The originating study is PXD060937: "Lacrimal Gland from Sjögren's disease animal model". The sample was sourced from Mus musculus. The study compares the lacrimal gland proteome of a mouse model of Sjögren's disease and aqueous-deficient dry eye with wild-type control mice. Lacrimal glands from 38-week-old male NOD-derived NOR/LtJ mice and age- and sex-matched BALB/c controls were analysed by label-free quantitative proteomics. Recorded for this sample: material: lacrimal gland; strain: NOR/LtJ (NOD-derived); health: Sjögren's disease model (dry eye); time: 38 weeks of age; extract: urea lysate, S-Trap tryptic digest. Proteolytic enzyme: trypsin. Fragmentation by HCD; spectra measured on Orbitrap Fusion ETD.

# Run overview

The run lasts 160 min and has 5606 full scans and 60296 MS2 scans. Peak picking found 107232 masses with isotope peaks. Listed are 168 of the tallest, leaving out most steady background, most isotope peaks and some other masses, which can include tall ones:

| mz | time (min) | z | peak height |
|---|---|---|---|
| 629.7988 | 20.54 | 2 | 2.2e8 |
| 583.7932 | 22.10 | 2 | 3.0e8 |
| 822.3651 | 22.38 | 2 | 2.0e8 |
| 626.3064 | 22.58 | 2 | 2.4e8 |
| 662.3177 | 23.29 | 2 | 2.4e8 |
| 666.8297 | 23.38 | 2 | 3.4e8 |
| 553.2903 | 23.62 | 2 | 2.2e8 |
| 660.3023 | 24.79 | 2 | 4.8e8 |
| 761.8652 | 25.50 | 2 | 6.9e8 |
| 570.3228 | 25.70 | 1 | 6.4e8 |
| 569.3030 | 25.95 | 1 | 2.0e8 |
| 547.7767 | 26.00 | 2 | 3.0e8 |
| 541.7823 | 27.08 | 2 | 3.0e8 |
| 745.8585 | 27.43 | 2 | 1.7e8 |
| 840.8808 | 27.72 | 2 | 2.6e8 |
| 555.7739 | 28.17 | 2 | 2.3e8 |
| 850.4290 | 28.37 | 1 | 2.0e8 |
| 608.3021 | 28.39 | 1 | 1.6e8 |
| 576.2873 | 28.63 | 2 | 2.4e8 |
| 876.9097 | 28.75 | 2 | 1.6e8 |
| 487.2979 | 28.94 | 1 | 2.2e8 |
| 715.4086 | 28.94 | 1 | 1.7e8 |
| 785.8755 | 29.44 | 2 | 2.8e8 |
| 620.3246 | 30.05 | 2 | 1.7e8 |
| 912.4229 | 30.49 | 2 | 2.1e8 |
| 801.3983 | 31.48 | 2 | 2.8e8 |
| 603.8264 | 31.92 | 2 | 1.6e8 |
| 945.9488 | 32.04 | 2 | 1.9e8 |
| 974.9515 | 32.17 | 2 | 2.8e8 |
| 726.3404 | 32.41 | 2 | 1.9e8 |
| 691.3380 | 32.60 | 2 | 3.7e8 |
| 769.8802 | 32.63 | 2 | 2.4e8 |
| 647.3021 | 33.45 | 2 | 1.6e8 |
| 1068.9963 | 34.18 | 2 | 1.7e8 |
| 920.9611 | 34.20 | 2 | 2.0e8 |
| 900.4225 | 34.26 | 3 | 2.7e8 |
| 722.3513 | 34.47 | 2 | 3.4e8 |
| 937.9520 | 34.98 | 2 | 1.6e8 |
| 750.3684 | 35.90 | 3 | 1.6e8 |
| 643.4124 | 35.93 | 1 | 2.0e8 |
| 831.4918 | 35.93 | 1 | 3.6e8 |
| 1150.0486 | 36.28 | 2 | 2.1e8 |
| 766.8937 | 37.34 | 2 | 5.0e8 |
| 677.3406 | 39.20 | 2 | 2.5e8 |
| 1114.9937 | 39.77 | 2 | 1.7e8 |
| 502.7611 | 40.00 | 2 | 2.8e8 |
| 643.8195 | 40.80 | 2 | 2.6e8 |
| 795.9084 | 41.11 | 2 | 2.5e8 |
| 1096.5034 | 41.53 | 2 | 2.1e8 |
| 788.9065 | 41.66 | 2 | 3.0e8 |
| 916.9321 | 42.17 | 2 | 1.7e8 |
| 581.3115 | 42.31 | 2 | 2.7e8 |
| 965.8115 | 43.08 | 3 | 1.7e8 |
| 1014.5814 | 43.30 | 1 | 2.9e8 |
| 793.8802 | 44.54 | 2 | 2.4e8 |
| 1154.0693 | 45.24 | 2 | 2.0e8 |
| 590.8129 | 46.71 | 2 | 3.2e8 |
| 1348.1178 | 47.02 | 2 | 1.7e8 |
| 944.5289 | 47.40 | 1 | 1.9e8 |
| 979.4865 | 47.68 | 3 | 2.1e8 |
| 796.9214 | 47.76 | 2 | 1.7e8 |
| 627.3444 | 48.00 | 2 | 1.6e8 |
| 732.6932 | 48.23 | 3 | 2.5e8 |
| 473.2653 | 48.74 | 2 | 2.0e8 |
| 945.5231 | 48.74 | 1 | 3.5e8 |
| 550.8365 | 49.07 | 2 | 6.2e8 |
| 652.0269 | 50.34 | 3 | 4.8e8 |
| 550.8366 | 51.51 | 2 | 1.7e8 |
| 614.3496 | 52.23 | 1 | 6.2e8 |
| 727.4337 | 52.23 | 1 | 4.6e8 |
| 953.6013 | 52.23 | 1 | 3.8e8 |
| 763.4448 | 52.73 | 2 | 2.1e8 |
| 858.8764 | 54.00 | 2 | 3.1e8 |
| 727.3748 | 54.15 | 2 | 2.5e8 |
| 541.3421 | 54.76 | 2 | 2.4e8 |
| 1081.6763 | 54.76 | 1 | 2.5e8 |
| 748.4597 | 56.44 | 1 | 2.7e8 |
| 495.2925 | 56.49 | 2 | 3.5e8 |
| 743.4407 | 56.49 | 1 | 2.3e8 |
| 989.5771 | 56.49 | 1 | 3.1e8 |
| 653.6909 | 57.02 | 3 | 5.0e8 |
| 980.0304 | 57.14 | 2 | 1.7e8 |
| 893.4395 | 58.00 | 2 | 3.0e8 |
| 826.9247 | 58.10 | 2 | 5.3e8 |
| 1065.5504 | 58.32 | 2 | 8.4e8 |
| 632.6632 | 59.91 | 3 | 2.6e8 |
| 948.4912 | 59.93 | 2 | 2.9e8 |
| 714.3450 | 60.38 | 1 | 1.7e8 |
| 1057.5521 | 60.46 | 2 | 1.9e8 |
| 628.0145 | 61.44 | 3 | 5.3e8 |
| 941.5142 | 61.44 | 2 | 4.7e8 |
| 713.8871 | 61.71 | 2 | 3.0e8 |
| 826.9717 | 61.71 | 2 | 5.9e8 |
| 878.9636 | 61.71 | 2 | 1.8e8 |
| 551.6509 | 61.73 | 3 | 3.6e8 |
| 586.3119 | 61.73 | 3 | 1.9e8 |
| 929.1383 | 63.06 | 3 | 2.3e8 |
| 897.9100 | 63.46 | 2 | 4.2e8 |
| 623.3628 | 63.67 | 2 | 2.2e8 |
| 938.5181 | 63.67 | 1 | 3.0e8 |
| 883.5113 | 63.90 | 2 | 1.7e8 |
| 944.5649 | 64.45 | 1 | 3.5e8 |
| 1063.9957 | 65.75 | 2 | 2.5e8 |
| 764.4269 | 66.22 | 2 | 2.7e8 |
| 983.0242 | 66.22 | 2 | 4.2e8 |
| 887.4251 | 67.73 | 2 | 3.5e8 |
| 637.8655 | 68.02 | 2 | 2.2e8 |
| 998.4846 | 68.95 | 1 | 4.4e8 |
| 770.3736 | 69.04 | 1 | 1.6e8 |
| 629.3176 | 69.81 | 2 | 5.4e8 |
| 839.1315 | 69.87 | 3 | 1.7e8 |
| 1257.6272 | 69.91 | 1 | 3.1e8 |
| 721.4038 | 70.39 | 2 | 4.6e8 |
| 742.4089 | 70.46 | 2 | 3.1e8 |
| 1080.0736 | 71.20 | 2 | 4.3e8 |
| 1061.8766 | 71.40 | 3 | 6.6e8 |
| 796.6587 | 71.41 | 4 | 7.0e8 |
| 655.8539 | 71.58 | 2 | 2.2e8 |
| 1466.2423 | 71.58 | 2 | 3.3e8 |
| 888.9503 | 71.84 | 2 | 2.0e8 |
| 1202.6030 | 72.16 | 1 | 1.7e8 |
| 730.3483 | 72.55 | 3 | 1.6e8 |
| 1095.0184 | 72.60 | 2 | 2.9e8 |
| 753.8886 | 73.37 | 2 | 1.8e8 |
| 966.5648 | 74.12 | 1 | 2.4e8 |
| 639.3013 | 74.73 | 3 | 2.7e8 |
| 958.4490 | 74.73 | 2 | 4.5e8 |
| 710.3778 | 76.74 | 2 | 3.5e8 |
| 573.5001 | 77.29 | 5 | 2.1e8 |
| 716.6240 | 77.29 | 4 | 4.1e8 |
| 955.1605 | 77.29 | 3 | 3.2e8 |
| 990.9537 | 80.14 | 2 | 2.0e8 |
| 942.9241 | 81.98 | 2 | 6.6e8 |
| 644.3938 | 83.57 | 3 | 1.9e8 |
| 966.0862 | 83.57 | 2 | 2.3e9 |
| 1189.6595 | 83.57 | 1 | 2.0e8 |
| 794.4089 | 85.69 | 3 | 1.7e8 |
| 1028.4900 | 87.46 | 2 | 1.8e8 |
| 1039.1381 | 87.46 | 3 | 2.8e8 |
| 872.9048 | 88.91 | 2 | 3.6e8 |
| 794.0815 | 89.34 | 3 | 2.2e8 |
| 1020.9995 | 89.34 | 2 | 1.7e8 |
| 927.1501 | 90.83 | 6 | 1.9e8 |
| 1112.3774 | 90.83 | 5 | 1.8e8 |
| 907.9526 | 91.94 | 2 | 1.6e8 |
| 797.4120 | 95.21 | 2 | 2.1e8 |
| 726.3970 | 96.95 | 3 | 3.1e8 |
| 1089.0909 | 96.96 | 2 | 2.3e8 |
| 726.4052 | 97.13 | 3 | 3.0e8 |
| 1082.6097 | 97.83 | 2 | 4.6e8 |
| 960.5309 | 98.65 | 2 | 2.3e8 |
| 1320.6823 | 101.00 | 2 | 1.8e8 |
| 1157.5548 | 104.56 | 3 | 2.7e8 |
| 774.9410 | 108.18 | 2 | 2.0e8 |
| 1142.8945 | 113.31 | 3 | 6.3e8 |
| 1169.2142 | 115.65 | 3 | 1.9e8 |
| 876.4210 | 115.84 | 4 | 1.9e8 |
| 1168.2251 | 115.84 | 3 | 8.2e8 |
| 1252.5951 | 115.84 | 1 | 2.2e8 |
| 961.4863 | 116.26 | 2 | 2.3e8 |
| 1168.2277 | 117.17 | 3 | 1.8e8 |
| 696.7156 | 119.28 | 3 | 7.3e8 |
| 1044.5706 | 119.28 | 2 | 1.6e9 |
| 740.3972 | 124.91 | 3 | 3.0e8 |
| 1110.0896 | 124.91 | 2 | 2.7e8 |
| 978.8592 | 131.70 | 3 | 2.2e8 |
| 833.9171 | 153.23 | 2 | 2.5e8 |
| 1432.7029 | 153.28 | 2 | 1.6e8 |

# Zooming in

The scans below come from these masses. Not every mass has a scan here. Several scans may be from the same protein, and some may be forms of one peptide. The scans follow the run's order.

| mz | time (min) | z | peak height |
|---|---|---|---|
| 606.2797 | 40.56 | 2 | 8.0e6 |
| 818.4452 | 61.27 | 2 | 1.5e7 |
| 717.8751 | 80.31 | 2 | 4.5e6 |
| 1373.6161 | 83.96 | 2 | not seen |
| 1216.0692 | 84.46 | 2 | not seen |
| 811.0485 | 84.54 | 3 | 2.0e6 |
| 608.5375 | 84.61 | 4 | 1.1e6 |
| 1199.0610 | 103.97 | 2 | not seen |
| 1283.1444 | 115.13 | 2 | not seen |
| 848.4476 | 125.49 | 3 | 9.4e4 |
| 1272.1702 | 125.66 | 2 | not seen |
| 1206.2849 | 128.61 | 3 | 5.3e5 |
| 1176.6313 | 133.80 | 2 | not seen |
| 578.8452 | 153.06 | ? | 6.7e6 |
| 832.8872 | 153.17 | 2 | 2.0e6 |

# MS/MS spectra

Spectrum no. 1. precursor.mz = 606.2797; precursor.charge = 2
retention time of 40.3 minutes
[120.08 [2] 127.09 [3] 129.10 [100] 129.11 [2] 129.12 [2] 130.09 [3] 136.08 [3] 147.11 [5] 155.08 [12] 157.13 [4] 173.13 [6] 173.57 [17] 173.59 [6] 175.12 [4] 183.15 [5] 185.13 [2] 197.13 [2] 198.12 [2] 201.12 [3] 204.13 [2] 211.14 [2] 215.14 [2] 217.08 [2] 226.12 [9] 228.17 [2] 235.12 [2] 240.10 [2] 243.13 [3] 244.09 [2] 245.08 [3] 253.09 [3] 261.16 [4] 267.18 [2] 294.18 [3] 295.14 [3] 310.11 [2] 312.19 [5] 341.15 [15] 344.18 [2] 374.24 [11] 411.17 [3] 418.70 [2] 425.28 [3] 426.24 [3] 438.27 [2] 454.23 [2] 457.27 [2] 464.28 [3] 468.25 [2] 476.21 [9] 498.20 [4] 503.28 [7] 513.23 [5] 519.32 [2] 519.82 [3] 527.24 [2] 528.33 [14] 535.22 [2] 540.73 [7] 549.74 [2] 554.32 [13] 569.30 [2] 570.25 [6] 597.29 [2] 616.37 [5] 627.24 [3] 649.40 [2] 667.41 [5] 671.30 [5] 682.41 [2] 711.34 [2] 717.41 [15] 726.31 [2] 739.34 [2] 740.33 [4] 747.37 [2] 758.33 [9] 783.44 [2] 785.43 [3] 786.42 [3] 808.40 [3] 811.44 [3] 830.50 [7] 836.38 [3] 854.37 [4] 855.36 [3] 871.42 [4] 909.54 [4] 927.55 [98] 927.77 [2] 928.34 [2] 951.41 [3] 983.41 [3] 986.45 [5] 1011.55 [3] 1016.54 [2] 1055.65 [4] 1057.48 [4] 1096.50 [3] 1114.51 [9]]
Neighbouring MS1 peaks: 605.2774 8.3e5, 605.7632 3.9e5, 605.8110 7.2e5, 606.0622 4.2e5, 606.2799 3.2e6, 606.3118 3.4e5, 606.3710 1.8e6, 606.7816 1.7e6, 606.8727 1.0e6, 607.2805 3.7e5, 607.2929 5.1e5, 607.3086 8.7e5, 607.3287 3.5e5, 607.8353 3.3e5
Proposed peptide: PGADLSTGHDEL 99%
Matched peaks: [(513.23, "y4"), (570.25, "y5"), (671.30, "y6"), (758.33, "y7"), (871.42, "y8"), (986.45, "y9"), (1057.48, "y10"), (1114.51, "y11"), (155.08, "b2"), (226.12, "b3"), (341.15, "b4"), (454.23, "b5"), (836.38, "b9"), (418.70, "b9^2"), (951.41, "b10"), (476.21, "b10^2"), (540.73, "b11^2"), (243.13, "y2-H2O"), (740.33, "y7-H2O"), (1096.50, "y11-H2O"), (127.09, "a2"), (198.12, "a3"), (426.24, "a5"), (808.40, "a9"), (244.09, "GAD internal"), (310.11, "GHD internal"), (411.17, "TGHD internal")]

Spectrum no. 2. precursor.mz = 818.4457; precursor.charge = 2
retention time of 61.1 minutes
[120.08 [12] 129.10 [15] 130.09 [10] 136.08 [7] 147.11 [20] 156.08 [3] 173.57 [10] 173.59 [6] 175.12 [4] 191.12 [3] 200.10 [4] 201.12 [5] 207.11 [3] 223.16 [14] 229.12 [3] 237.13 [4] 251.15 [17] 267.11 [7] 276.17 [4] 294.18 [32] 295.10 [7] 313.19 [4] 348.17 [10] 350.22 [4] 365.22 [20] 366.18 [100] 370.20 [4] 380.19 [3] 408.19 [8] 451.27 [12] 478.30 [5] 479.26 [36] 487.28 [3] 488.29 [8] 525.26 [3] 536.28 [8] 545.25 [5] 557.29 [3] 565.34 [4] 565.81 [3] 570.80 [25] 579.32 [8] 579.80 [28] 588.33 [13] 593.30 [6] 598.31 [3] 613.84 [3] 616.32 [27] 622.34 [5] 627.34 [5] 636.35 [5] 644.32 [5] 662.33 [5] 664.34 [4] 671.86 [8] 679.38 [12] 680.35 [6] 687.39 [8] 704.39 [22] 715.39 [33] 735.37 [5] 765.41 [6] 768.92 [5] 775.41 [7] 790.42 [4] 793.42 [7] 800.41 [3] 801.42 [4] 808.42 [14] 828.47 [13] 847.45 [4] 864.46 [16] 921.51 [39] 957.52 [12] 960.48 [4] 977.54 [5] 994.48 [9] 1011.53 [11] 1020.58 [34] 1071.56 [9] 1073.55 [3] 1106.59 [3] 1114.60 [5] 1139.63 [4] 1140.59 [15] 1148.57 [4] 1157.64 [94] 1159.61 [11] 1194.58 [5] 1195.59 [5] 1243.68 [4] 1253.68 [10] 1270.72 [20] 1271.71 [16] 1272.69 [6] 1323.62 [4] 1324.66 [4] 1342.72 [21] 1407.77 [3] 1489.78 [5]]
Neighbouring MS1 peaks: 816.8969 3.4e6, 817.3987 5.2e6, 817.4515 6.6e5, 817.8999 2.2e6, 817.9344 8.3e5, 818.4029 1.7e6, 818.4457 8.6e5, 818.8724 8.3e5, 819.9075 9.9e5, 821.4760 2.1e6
Proposed peptide: HVKNGGSIPKSDQLR 55%
Matched peaks: [(175.12, "y1"), (1157.64, "y11"), (579.32, "y11^2"), (636.35, "y12^2"), (237.13, "b2"), (479.26, "b4"), (536.28, "b5"), (593.30, "b6"), (680.35, "b7"), (793.42, "b8"), (1139.63, "y11-H2O"), (1140.59, "y11-NH3"), (570.80, "y11-NH3^2"), (1253.68, "y12-H2O"), (627.34, "y12-H2O^2"), (662.33, "b7-H2O"), (775.41, "b8-H2O"), (313.19, "PKS internal")]

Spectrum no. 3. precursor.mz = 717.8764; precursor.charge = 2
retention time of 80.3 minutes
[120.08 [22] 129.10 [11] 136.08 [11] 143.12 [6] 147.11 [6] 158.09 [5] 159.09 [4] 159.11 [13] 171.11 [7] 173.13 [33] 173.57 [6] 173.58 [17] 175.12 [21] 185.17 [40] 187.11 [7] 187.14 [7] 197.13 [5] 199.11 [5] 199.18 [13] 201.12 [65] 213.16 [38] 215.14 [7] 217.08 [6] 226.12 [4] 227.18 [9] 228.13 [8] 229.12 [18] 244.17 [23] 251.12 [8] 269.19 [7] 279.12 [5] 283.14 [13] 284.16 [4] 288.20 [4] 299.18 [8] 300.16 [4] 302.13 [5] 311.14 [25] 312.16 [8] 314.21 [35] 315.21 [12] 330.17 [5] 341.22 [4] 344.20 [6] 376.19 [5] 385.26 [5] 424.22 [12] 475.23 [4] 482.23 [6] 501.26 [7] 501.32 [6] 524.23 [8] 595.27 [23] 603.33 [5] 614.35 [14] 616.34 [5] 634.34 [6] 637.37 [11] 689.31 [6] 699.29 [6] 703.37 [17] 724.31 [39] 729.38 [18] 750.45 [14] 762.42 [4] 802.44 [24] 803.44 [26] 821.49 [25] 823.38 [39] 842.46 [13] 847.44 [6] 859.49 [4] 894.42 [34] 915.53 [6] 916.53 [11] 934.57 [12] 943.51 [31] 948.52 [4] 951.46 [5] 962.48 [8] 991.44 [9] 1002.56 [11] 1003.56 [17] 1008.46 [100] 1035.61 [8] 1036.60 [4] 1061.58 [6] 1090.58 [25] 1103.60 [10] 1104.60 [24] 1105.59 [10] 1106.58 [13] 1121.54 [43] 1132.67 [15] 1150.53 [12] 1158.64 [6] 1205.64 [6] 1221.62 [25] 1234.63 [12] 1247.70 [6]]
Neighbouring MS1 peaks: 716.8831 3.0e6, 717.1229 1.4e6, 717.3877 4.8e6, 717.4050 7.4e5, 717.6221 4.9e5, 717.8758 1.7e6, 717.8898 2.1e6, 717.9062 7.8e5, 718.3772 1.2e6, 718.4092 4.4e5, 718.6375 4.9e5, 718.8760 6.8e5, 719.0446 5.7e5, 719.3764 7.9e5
Proposed peptide: SLLINAVEASC[Methylthio]IR 99%
Matched peaks: [(175.12, "y1"), (288.20, "y2"), (524.23, "y4"), (595.27, "y5"), (724.31, "y6"), (823.38, "y7"), (894.42, "y8"), (1008.46, "y9"), (1121.54, "y10"), (1234.63, "y11"), (201.12, "b2"), (314.21, "b3"), (158.09, "y1-NH3"), (991.44, "y9-NH3"), (173.13, "a2"), (300.16, "AVE internal"), (341.22, "LIN internal")]

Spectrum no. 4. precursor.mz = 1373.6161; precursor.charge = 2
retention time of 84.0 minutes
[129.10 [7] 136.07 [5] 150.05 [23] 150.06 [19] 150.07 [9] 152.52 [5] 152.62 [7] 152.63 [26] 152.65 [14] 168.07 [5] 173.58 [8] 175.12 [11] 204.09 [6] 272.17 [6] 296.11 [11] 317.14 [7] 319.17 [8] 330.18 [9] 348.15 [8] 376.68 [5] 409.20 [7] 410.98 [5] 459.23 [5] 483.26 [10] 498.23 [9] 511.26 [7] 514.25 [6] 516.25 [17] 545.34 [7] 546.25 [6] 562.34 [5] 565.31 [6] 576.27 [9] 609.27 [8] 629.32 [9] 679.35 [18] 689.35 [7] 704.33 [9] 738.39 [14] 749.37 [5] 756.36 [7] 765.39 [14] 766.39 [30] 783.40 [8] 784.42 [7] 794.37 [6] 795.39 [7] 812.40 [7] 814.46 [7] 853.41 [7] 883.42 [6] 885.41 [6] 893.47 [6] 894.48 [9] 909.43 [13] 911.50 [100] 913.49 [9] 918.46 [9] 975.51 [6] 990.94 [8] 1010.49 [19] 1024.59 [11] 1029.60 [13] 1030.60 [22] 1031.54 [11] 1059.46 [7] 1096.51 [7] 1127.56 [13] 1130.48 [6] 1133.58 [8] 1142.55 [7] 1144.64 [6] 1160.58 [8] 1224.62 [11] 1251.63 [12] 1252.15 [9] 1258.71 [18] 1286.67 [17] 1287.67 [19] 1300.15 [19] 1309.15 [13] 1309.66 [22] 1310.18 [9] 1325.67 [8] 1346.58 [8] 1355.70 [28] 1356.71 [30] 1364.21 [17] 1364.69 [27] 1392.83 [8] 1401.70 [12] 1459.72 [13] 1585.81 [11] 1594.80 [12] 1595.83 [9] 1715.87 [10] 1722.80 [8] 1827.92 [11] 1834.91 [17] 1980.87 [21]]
Proposed peptide: SSAAQAIHPGYGFLSENMEFAELC[Methylthio]K 90%
Matched peaks: [(296.11, "y2"), (409.20, "y3"), (609.27, "y5"), (756.36, "y6"), (885.41, "y7"), (1130.48, "y9"), (1980.87, "y17"), (990.94, "y17^2"), (1059.46, "y18^2"), (317.14, "b4"), (516.25, "b6"), (629.32, "b7"), (766.39, "b8"), (129.10, "y1-H2O"), (498.23, "b6-H2O"), (749.37, "b8-NH3"), (1096.51, "b21-NH3^2"), (738.39, "a8"), (136.07, "imm Y")]

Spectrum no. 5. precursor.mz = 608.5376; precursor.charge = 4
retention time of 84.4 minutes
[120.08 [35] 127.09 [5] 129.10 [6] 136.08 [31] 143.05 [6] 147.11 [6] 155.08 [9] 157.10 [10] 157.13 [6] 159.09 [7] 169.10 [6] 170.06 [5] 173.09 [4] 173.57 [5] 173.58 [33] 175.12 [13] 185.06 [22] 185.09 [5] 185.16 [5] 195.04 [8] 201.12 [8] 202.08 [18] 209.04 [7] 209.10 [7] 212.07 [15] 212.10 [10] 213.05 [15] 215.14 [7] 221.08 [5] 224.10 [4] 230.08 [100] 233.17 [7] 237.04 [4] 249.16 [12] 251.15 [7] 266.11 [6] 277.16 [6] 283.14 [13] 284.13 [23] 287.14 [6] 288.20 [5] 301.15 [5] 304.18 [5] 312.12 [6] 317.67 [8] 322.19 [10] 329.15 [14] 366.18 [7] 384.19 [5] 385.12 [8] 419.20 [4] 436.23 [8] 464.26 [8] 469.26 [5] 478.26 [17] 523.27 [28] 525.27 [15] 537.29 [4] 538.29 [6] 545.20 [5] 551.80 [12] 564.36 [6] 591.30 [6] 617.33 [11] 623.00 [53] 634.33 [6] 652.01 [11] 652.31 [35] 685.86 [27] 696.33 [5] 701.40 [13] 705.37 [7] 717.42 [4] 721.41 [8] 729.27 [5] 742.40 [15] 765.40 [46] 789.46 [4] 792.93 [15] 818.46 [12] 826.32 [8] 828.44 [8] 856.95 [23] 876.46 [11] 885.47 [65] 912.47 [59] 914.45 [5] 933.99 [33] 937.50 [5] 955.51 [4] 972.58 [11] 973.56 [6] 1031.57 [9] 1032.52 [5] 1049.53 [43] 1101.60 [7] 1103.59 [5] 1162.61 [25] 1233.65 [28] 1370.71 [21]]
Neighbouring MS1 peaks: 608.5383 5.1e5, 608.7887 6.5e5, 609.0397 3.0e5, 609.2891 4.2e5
Proposed peptide: DNVC[Methylthio]SPGGATIHALHFLESGGFR 99%
Matched peaks: [(175.12, "y1"), (322.19, "y2"), (436.23, "y4"), (523.27, "y5"), (652.31, "y6"), (765.40, "y7"), (912.47, "y8"), (1049.53, "y9"), (525.27, "y9^2"), (1162.61, "y10"), (1233.65, "y11"), (617.33, "y11^2"), (1370.71, "y12"), (685.86, "y12^2"), (742.40, "y13^2"), (792.93, "y14^2"), (828.44, "y15^2"), (856.95, "y16^2"), (885.47, "y17^2"), (933.99, "y18^2"), (623.00, "y18^3"), (652.01, "y19^3"), (230.08, "b2"), (329.15, "b3"), (419.20, "y4-NH3"), (876.46, "y17-H2O^2"), (212.07, "b2-H2O"), (213.05, "b2-NH3"), (312.12, "b3-NH3"), (202.08, "a2"), (301.15, "a3"), (127.09, "PG-CO internal"), (155.08, "PG internal"), (157.10, "SP-CO internal"), (173.09, "AT internal"), (185.09, "SP internal"), (209.04, "C[Methylthio]S-CO internal"), (209.10, "HA internal"), (212.10, "PGG internal"), (215.14, "TI internal"), (237.04, "C[Methylthio]S internal"), (251.15, "IH internal"), (283.14, "PGGA internal"), (287.14, "GGAT internal"), (384.19, "PGGAT internal"), (120.08, "imm F")]

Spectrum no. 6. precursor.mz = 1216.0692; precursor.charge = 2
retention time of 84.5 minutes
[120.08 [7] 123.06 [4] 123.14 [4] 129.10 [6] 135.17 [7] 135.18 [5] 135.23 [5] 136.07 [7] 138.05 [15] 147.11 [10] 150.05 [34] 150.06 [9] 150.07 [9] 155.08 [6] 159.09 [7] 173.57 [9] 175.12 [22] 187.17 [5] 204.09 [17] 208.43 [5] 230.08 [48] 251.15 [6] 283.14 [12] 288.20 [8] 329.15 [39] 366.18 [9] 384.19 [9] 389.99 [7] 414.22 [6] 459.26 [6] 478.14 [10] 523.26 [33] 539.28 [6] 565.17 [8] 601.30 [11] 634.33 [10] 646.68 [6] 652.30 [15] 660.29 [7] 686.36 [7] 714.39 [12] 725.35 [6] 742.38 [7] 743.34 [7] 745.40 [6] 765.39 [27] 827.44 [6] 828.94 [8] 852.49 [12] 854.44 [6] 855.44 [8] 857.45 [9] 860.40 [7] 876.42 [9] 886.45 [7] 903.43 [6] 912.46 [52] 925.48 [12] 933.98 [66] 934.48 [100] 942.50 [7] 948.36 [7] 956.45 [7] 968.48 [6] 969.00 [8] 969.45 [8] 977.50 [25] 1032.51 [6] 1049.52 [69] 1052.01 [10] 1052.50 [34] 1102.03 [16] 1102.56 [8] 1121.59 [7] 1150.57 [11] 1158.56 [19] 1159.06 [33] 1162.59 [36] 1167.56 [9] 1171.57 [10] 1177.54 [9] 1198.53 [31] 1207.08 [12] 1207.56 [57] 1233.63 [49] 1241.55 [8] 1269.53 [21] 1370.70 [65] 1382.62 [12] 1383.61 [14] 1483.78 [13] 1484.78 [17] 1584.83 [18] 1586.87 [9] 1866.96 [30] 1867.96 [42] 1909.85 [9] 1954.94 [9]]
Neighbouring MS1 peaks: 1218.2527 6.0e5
Same neutral mass as scan 5, in a different charge state and at about the same time. The peaks in common include scan 5's y6, y7, y8, y9, y10, y11, y12 and y18^2.
Proposed peptide: DNVC[Methylthio]SPGGATIHALHFLESGGFR 99%
Matched peaks: [(175.12, "y1"), (523.26, "y5"), (652.30, "y6"), (765.39, "y7"), (912.46, "y8"), (1049.52, "y9"), (1162.59, "y10"), (1233.63, "y11"), (1370.70, "y12"), (1483.78, "y13"), (1584.83, "y14"), (1866.96, "y18"), (933.98, "y18^2"), (977.50, "y19^2"), (1158.56, "y22^2"), (230.08, "b2"), (329.15, "b3"), (478.14, "b4"), (565.17, "b5"), (1269.53, "b13"), (1382.62, "b14"), (925.48, "y18-NH3^2"), (968.48, "y19-H2O^2"), (1207.56, "prec-NH3^2"), (155.08, "PG internal"), (251.15, "IH internal"), (283.14, "PGGA internal"), (384.19, "PGGAT internal"), (120.08, "imm F"), (934.48, "y18^2 isotope"), (1159.06, "y22^2 isotope"), (1383.61, "b14 isotope"), (1484.78, "y13 isotope"), (1867.96, "y18 isotope")]

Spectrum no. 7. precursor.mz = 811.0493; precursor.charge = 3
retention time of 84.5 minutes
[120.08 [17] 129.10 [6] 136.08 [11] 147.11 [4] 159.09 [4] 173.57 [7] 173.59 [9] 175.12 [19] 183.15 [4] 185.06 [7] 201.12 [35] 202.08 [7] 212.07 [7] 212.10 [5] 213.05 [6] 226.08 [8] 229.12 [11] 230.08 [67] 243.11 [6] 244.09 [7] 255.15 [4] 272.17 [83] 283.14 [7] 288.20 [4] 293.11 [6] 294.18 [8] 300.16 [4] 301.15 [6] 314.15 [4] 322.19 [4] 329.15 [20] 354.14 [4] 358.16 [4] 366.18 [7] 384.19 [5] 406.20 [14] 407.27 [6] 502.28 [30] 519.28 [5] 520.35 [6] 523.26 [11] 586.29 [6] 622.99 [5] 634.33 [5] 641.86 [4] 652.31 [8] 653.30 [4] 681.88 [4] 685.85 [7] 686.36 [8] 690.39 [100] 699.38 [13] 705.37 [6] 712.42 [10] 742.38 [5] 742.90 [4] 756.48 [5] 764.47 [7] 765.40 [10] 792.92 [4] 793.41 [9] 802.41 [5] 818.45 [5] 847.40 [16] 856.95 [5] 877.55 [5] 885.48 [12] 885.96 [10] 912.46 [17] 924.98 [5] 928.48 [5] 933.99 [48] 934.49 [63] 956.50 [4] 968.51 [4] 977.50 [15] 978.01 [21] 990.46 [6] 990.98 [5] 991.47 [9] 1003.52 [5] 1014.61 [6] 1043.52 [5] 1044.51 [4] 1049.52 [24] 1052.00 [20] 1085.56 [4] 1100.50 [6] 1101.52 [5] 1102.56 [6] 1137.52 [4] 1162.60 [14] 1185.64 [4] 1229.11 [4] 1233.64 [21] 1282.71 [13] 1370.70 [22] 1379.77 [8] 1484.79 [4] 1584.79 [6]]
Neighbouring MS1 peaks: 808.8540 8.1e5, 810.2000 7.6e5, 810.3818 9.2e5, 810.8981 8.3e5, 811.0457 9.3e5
The same neutral mass as scan 6, at another charge and at about the same time. Shared peaks include that scan's y7, y8, y9, y10, y11, y12, y18^2 and y19^2.
Proposed peptide: DNVC[Methylthio]SPGGATIHALHFLESGGFR 99%
Matched peaks: [(175.12, "y1"), (322.19, "y2"), (523.26, "y5"), (652.31, "y6"), (765.40, "y7"), (912.46, "y8"), (1049.52, "y9"), (1162.60, "y10"), (1233.64, "y11"), (1370.70, "y12"), (685.85, "y12^2"), (792.92, "y14^2"), (856.95, "y16^2"), (933.99, "y18^2"), (977.50, "y19^2"), (1052.00, "y20^2"), (230.08, "b2"), (329.15, "b3"), (924.98, "y18-H2O^2"), (968.51, "y19-H2O^2"), (212.07, "b2-H2O"), (213.05, "b2-NH3"), (202.08, "a2"), (301.15, "a3"), (212.10, "PGG internal"), (283.14, "PGGA internal"), (384.19, "PGGAT internal"), (120.08, "imm F"), (686.36, "y12^2 isotope"), (934.49, "y18^2 isotope"), (978.01, "y19^2 isotope")]

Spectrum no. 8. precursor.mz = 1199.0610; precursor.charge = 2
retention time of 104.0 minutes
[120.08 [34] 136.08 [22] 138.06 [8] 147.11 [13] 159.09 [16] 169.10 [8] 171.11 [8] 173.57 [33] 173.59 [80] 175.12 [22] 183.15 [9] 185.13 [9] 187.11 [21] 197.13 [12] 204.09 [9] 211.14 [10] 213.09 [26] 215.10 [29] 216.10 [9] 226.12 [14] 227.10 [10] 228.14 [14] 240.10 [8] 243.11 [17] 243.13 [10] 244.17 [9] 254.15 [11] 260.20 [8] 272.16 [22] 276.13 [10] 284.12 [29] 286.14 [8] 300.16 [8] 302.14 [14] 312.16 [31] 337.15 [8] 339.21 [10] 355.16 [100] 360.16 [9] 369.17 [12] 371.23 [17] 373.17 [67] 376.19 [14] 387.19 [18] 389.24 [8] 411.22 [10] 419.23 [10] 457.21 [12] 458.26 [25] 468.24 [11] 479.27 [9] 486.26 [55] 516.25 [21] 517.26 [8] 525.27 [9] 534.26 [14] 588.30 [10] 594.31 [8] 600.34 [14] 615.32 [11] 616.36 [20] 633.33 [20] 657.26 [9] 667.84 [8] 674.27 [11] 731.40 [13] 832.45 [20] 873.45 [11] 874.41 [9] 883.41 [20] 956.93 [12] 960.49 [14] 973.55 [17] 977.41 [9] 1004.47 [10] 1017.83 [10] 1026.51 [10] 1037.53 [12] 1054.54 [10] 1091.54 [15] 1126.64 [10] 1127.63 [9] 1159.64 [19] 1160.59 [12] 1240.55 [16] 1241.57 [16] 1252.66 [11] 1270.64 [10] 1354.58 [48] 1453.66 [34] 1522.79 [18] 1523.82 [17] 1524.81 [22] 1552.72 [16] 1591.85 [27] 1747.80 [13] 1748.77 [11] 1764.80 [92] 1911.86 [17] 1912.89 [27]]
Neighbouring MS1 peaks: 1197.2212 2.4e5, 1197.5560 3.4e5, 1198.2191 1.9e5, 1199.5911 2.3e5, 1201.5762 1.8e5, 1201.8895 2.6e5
Proposed peptide: DVSALFPDVVNC[Methylthio]MQTDNLELK 99%
Matched peaks: [(147.11, "y1"), (260.20, "y2"), (389.24, "y3"), (616.36, "y5"), (731.40, "y6"), (832.45, "y7"), (960.49, "y8"), (1091.54, "y9"), (1240.55, "y10"), (1354.58, "y11"), (1453.66, "y12"), (1552.72, "y13"), (1764.80, "y15"), (1911.86, "y16"), (215.10, "b2"), (302.14, "b3"), (373.17, "b4"), (486.26, "b5"), (633.33, "b6"), (371.23, "y3-H2O"), (1747.80, "y15-NH3"), (1004.47, "y17-NH3^2"), (284.12, "b3-H2O"), (355.16, "b4-H2O"), (468.24, "b5-H2O"), (615.32, "b6-H2O"), (187.11, "a2"), (458.26, "a5"), (185.13, "AL internal"), (213.09, "PD internal"), (228.14, "NL internal"), (243.13, "LE internal"), (254.15, "SAL-H2O internal"), (272.16, "SAL internal"), (312.16, "PDV internal"), (360.16, "FPD internal"), (411.22, "PDVV internal"), (419.23, "SALF internal"), (674.27, "PDVVNC[Methylthio] internal"), (120.08, "imm F")]

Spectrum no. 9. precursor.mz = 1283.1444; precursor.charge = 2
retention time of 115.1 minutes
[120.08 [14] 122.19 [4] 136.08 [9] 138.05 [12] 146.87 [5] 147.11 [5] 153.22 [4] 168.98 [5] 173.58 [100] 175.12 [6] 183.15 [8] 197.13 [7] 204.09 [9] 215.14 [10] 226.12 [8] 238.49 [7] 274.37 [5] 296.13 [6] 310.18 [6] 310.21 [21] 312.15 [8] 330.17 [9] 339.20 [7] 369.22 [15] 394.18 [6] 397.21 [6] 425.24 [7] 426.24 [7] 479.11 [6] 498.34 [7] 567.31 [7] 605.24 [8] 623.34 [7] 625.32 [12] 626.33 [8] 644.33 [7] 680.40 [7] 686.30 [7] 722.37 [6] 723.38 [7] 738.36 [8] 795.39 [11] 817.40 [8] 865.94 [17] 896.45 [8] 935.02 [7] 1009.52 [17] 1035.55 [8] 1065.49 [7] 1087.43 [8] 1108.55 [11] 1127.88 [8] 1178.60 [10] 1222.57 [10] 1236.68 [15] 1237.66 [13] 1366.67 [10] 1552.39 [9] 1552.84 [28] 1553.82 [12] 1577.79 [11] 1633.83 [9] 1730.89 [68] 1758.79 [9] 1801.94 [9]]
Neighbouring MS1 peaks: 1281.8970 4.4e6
Proposed peptide: LTLVC[Methylthio]STAPGPLELDLTGDLESFK 90%
Matched peaks: [(147.11, "y1"), (623.34, "y5"), (738.36, "y6"), (795.39, "y7"), (896.45, "y8"), (1009.52, "y9"), (1366.67, "y12"), (1633.83, "y15"), (817.40, "y15^2"), (1730.89, "y16"), (865.94, "y16^2"), (1801.94, "y17"), (215.14, "b2"), (197.13, "b2-H2O"), (310.21, "b3-H2O"), (226.12, "APG internal"), (312.15, "DLT-H2O internal"), (330.17, "DLT internal"), (397.21, "GPLE internal"), (120.08, "imm F")]

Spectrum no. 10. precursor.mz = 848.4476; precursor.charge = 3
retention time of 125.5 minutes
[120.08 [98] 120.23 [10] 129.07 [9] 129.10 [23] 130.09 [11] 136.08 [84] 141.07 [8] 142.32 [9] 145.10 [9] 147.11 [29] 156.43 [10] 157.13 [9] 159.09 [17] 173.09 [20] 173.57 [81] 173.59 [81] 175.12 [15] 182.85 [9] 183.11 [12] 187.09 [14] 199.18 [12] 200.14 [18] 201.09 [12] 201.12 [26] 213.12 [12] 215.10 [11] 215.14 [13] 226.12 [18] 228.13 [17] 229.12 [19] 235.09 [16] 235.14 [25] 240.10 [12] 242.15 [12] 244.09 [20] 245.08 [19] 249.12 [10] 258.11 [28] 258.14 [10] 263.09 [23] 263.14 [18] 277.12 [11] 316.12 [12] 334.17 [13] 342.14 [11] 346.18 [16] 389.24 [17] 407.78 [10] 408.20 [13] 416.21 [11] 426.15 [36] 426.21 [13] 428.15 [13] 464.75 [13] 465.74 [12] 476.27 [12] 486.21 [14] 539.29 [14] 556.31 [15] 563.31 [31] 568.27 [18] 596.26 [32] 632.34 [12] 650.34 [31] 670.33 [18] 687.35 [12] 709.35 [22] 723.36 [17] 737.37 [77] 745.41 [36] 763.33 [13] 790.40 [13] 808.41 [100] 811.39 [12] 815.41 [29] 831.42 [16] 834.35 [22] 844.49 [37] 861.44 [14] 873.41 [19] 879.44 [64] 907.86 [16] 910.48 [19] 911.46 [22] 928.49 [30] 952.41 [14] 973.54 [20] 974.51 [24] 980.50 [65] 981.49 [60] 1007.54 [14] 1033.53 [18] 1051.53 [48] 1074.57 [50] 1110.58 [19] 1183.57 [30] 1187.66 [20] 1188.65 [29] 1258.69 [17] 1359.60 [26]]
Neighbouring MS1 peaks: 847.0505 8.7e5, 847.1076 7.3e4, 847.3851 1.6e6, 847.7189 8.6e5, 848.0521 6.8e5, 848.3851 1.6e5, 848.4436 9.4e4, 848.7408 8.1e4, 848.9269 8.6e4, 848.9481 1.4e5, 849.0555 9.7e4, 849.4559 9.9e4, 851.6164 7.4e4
Proposed peptide: QVNTLMQLLDEALTEVDQIELK 99%
Matched peaks: [(147.11, "y1"), (389.24, "y3"), (745.41, "y6"), (844.49, "y7"), (973.54, "y8"), (1074.57, "y9"), (1187.66, "y10"), (1258.69, "y11"), (228.13, "b2"), (556.31, "b5"), (687.35, "b6"), (815.41, "b7"), (928.49, "b8"), (129.10, "y1-H2O"), (130.09, "y1-NH3"), (539.29, "b5-NH3"), (670.33, "b6-NH3"), (910.48, "b8-H2O"), (911.46, "b8-NH3"), (200.14, "a2")]
Looks chimeric with: LC[Methylthio]YVALDFEQEMATAASSSSLEK/3 at m/z 847.05, with b2 263.09, b3 426.15, y4 476.27, y5 563.31, b5 596.26, y6 650.34, b6 709.35, y7 737.37, y8 808.41, y9 879.44, y10 980.50, y11 1051.53

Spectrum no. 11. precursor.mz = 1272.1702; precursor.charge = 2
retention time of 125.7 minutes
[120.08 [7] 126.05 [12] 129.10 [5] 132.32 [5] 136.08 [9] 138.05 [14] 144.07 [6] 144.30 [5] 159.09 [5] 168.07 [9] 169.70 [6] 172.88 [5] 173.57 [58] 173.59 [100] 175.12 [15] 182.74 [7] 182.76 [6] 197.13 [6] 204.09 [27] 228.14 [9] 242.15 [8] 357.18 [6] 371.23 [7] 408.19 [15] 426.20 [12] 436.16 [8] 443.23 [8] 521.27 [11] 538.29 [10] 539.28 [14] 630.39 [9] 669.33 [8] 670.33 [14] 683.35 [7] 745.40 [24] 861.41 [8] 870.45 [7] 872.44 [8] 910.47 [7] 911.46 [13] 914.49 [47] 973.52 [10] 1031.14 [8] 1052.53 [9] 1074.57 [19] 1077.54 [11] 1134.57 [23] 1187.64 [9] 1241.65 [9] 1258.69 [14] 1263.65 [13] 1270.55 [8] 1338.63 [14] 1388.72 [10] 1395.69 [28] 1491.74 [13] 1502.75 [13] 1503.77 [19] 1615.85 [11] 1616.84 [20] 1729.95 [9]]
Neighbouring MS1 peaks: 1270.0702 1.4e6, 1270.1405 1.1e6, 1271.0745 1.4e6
The same neutral mass as scan 10, at another charge and at about the same time. Recurring here: that scan's b2, y6, y8, y9, y10 and y11.
Proposed peptide: QVNTLMQLLDEALTEVDQIELK 90%
Matched peaks: [(630.39, "y5"), (745.40, "y6"), (973.52, "y8"), (1074.57, "y9"), (1187.64, "y10"), (1258.69, "y11"), (1502.75, "y13"), (1615.85, "y14"), (228.14, "b2"), (443.23, "b4"), (129.10, "y1-H2O"), (371.23, "y3-H2O"), (1241.65, "y11-NH3"), (426.20, "b4-NH3"), (538.29, "b5-H2O"), (539.28, "b5-NH3"), (669.33, "b6-H2O"), (670.33, "b6-NH3"), (910.47, "b8-H2O"), (911.46, "b8-NH3"), (1263.65, "prec-NH3^2"), (357.18, "DQI internal"), (1503.77, "y13 isotope")]

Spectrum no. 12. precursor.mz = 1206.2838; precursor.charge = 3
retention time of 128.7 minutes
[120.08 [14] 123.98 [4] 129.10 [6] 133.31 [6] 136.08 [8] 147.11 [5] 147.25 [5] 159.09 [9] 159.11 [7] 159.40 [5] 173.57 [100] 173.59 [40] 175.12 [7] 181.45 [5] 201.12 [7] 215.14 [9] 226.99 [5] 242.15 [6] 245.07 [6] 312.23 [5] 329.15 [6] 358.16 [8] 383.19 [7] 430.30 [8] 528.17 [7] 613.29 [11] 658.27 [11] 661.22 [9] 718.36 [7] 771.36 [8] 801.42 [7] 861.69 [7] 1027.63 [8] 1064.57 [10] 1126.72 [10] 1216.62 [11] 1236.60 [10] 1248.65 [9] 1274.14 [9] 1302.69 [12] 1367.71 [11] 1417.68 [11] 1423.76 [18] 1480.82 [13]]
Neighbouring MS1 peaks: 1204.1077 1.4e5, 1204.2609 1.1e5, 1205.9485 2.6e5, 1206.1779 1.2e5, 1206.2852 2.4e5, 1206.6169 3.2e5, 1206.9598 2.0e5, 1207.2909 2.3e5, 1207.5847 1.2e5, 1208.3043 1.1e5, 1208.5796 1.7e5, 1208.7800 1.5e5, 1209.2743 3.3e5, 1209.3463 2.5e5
Proposed peptide: IDNADELLESFLEGFHDESTQ[Deamidated]VQLQLLTAIVK 40% or IDNADELLESFLEGFHDESTQVQLQLLTAIVK selected as M+1 10%
Deamidation and a 13C precursor both add about 1 Da.
Matched peaks (top candidate): [(147.11, "y1"), (430.30, "y4"), (1126.72, "y10"), (1064.57, "y19^2"), (1302.69, "y23^2"), (1423.76, "y25^2"), (658.27, "b6"), (771.36, "b7"), (129.10, "y1-H2O"), (201.12, "a2"), (358.16, "DEL internal"), (120.08, "imm F")]

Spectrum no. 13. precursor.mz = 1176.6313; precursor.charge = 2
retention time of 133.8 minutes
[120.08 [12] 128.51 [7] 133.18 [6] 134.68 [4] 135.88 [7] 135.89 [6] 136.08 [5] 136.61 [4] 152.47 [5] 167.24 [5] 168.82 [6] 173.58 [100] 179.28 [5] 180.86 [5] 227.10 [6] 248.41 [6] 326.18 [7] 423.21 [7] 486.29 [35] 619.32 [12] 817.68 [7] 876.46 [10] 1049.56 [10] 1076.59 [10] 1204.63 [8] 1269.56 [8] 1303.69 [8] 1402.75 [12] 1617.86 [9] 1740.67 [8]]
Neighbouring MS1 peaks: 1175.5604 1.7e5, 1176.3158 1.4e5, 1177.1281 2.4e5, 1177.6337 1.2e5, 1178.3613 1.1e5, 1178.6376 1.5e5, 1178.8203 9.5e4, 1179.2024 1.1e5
Proposed peptide: GFFATLVDVVVQSLGDAFPELK 90%
Matched peaks: [(486.29, "y4"), (876.46, "y8"), (1204.63, "y11"), (1303.69, "y12"), (1402.75, "y13"), (423.21, "b4"), (1049.56, "b10"), (619.32, "b6-H2O"), (120.08, "imm F")]

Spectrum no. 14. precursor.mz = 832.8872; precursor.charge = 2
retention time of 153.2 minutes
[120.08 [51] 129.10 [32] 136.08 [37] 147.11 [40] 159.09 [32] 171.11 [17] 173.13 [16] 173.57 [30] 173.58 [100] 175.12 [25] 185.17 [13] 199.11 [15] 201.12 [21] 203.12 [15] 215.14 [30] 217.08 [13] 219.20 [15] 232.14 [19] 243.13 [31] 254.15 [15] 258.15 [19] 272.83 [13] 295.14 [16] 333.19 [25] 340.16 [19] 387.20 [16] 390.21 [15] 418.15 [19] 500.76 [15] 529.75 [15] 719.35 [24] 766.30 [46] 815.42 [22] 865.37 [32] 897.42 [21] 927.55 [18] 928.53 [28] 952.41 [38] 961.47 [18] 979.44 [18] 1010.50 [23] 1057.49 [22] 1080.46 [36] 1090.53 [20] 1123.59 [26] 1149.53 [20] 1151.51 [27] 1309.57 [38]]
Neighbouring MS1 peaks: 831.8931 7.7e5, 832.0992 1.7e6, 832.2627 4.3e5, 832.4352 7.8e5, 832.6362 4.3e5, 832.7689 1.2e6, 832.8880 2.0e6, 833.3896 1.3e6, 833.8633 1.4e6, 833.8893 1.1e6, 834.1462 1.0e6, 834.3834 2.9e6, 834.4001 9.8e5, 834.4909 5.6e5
Proposed peptide: EILGTAQSVGC[Methylthio]NVDGR 99%
Matched peaks: [(175.12, "y1"), (232.14, "y2"), (766.30, "y7"), (865.37, "y8"), (952.41, "y9"), (1080.46, "y10"), (1151.51, "y11"), (1309.57, "y13"), (243.13, "b2"), (215.14, "a2")]

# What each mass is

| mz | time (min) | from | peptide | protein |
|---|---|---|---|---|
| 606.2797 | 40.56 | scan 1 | PGADLSTGHDEL | Sdf2l1 |
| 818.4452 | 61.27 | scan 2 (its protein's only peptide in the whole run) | HVKNGGSIPKSDQLR (uncertain) | Cggbp1, if the peptide is right (rests on one peptide) |
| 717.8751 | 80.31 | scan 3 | SLLINAVEASC[Methylthio]IR | Pycr2 (or a close relative) |
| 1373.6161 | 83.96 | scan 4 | SSAAQAIHPGYGFLSENMEFAELC[Methylthio]K | Mccc1 |
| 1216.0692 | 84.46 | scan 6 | DNVC[Methylthio]SPGGATIHALHFLESGGFR | Pycr2 |
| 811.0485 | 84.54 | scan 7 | DNVC[Methylthio]SPGGATIHALHFLESGGFR | Pycr2 |
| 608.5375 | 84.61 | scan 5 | DNVC[Methylthio]SPGGATIHALHFLESGGFR | Pycr2 |
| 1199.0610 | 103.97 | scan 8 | DVSALFPDVVNC[Methylthio]MQTDNLELK | Ap1b1 |
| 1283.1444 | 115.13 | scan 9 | LTLVC[Methylthio]STAPGPLELDLTGDLESFK | Arhgdia |
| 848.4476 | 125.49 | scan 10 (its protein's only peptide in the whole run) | QVNTLMQLLDEALTEVDQIELK | Exoc1 (rests on one peptide) |
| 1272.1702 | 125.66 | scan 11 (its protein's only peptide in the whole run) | QVNTLMQLLDEALTEVDQIELK | Exoc1 (rests on one peptide) |
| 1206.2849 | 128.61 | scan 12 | IDNADELLESFLEGFHDESTQ[Deamidated]VQLQLLTAIVK (only a guess) | Ap1b1, if the peptide is right |
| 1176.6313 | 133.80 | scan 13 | GFFATLVDVVVQSLGDAFPELK | Aars1 |
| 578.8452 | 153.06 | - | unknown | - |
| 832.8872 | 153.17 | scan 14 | EILGTAQSVGC[Methylthio]NVDGR | Rpl12 |

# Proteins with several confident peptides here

- Scans 3, 5, 6 and 7: 2 peptides of Pyrroline-5-carboxylate reductase 2 (Pycr2, Q922Q4). These scans cover residues 229-264 of its 320 residues. 1 of the peptides could also come from a close relative.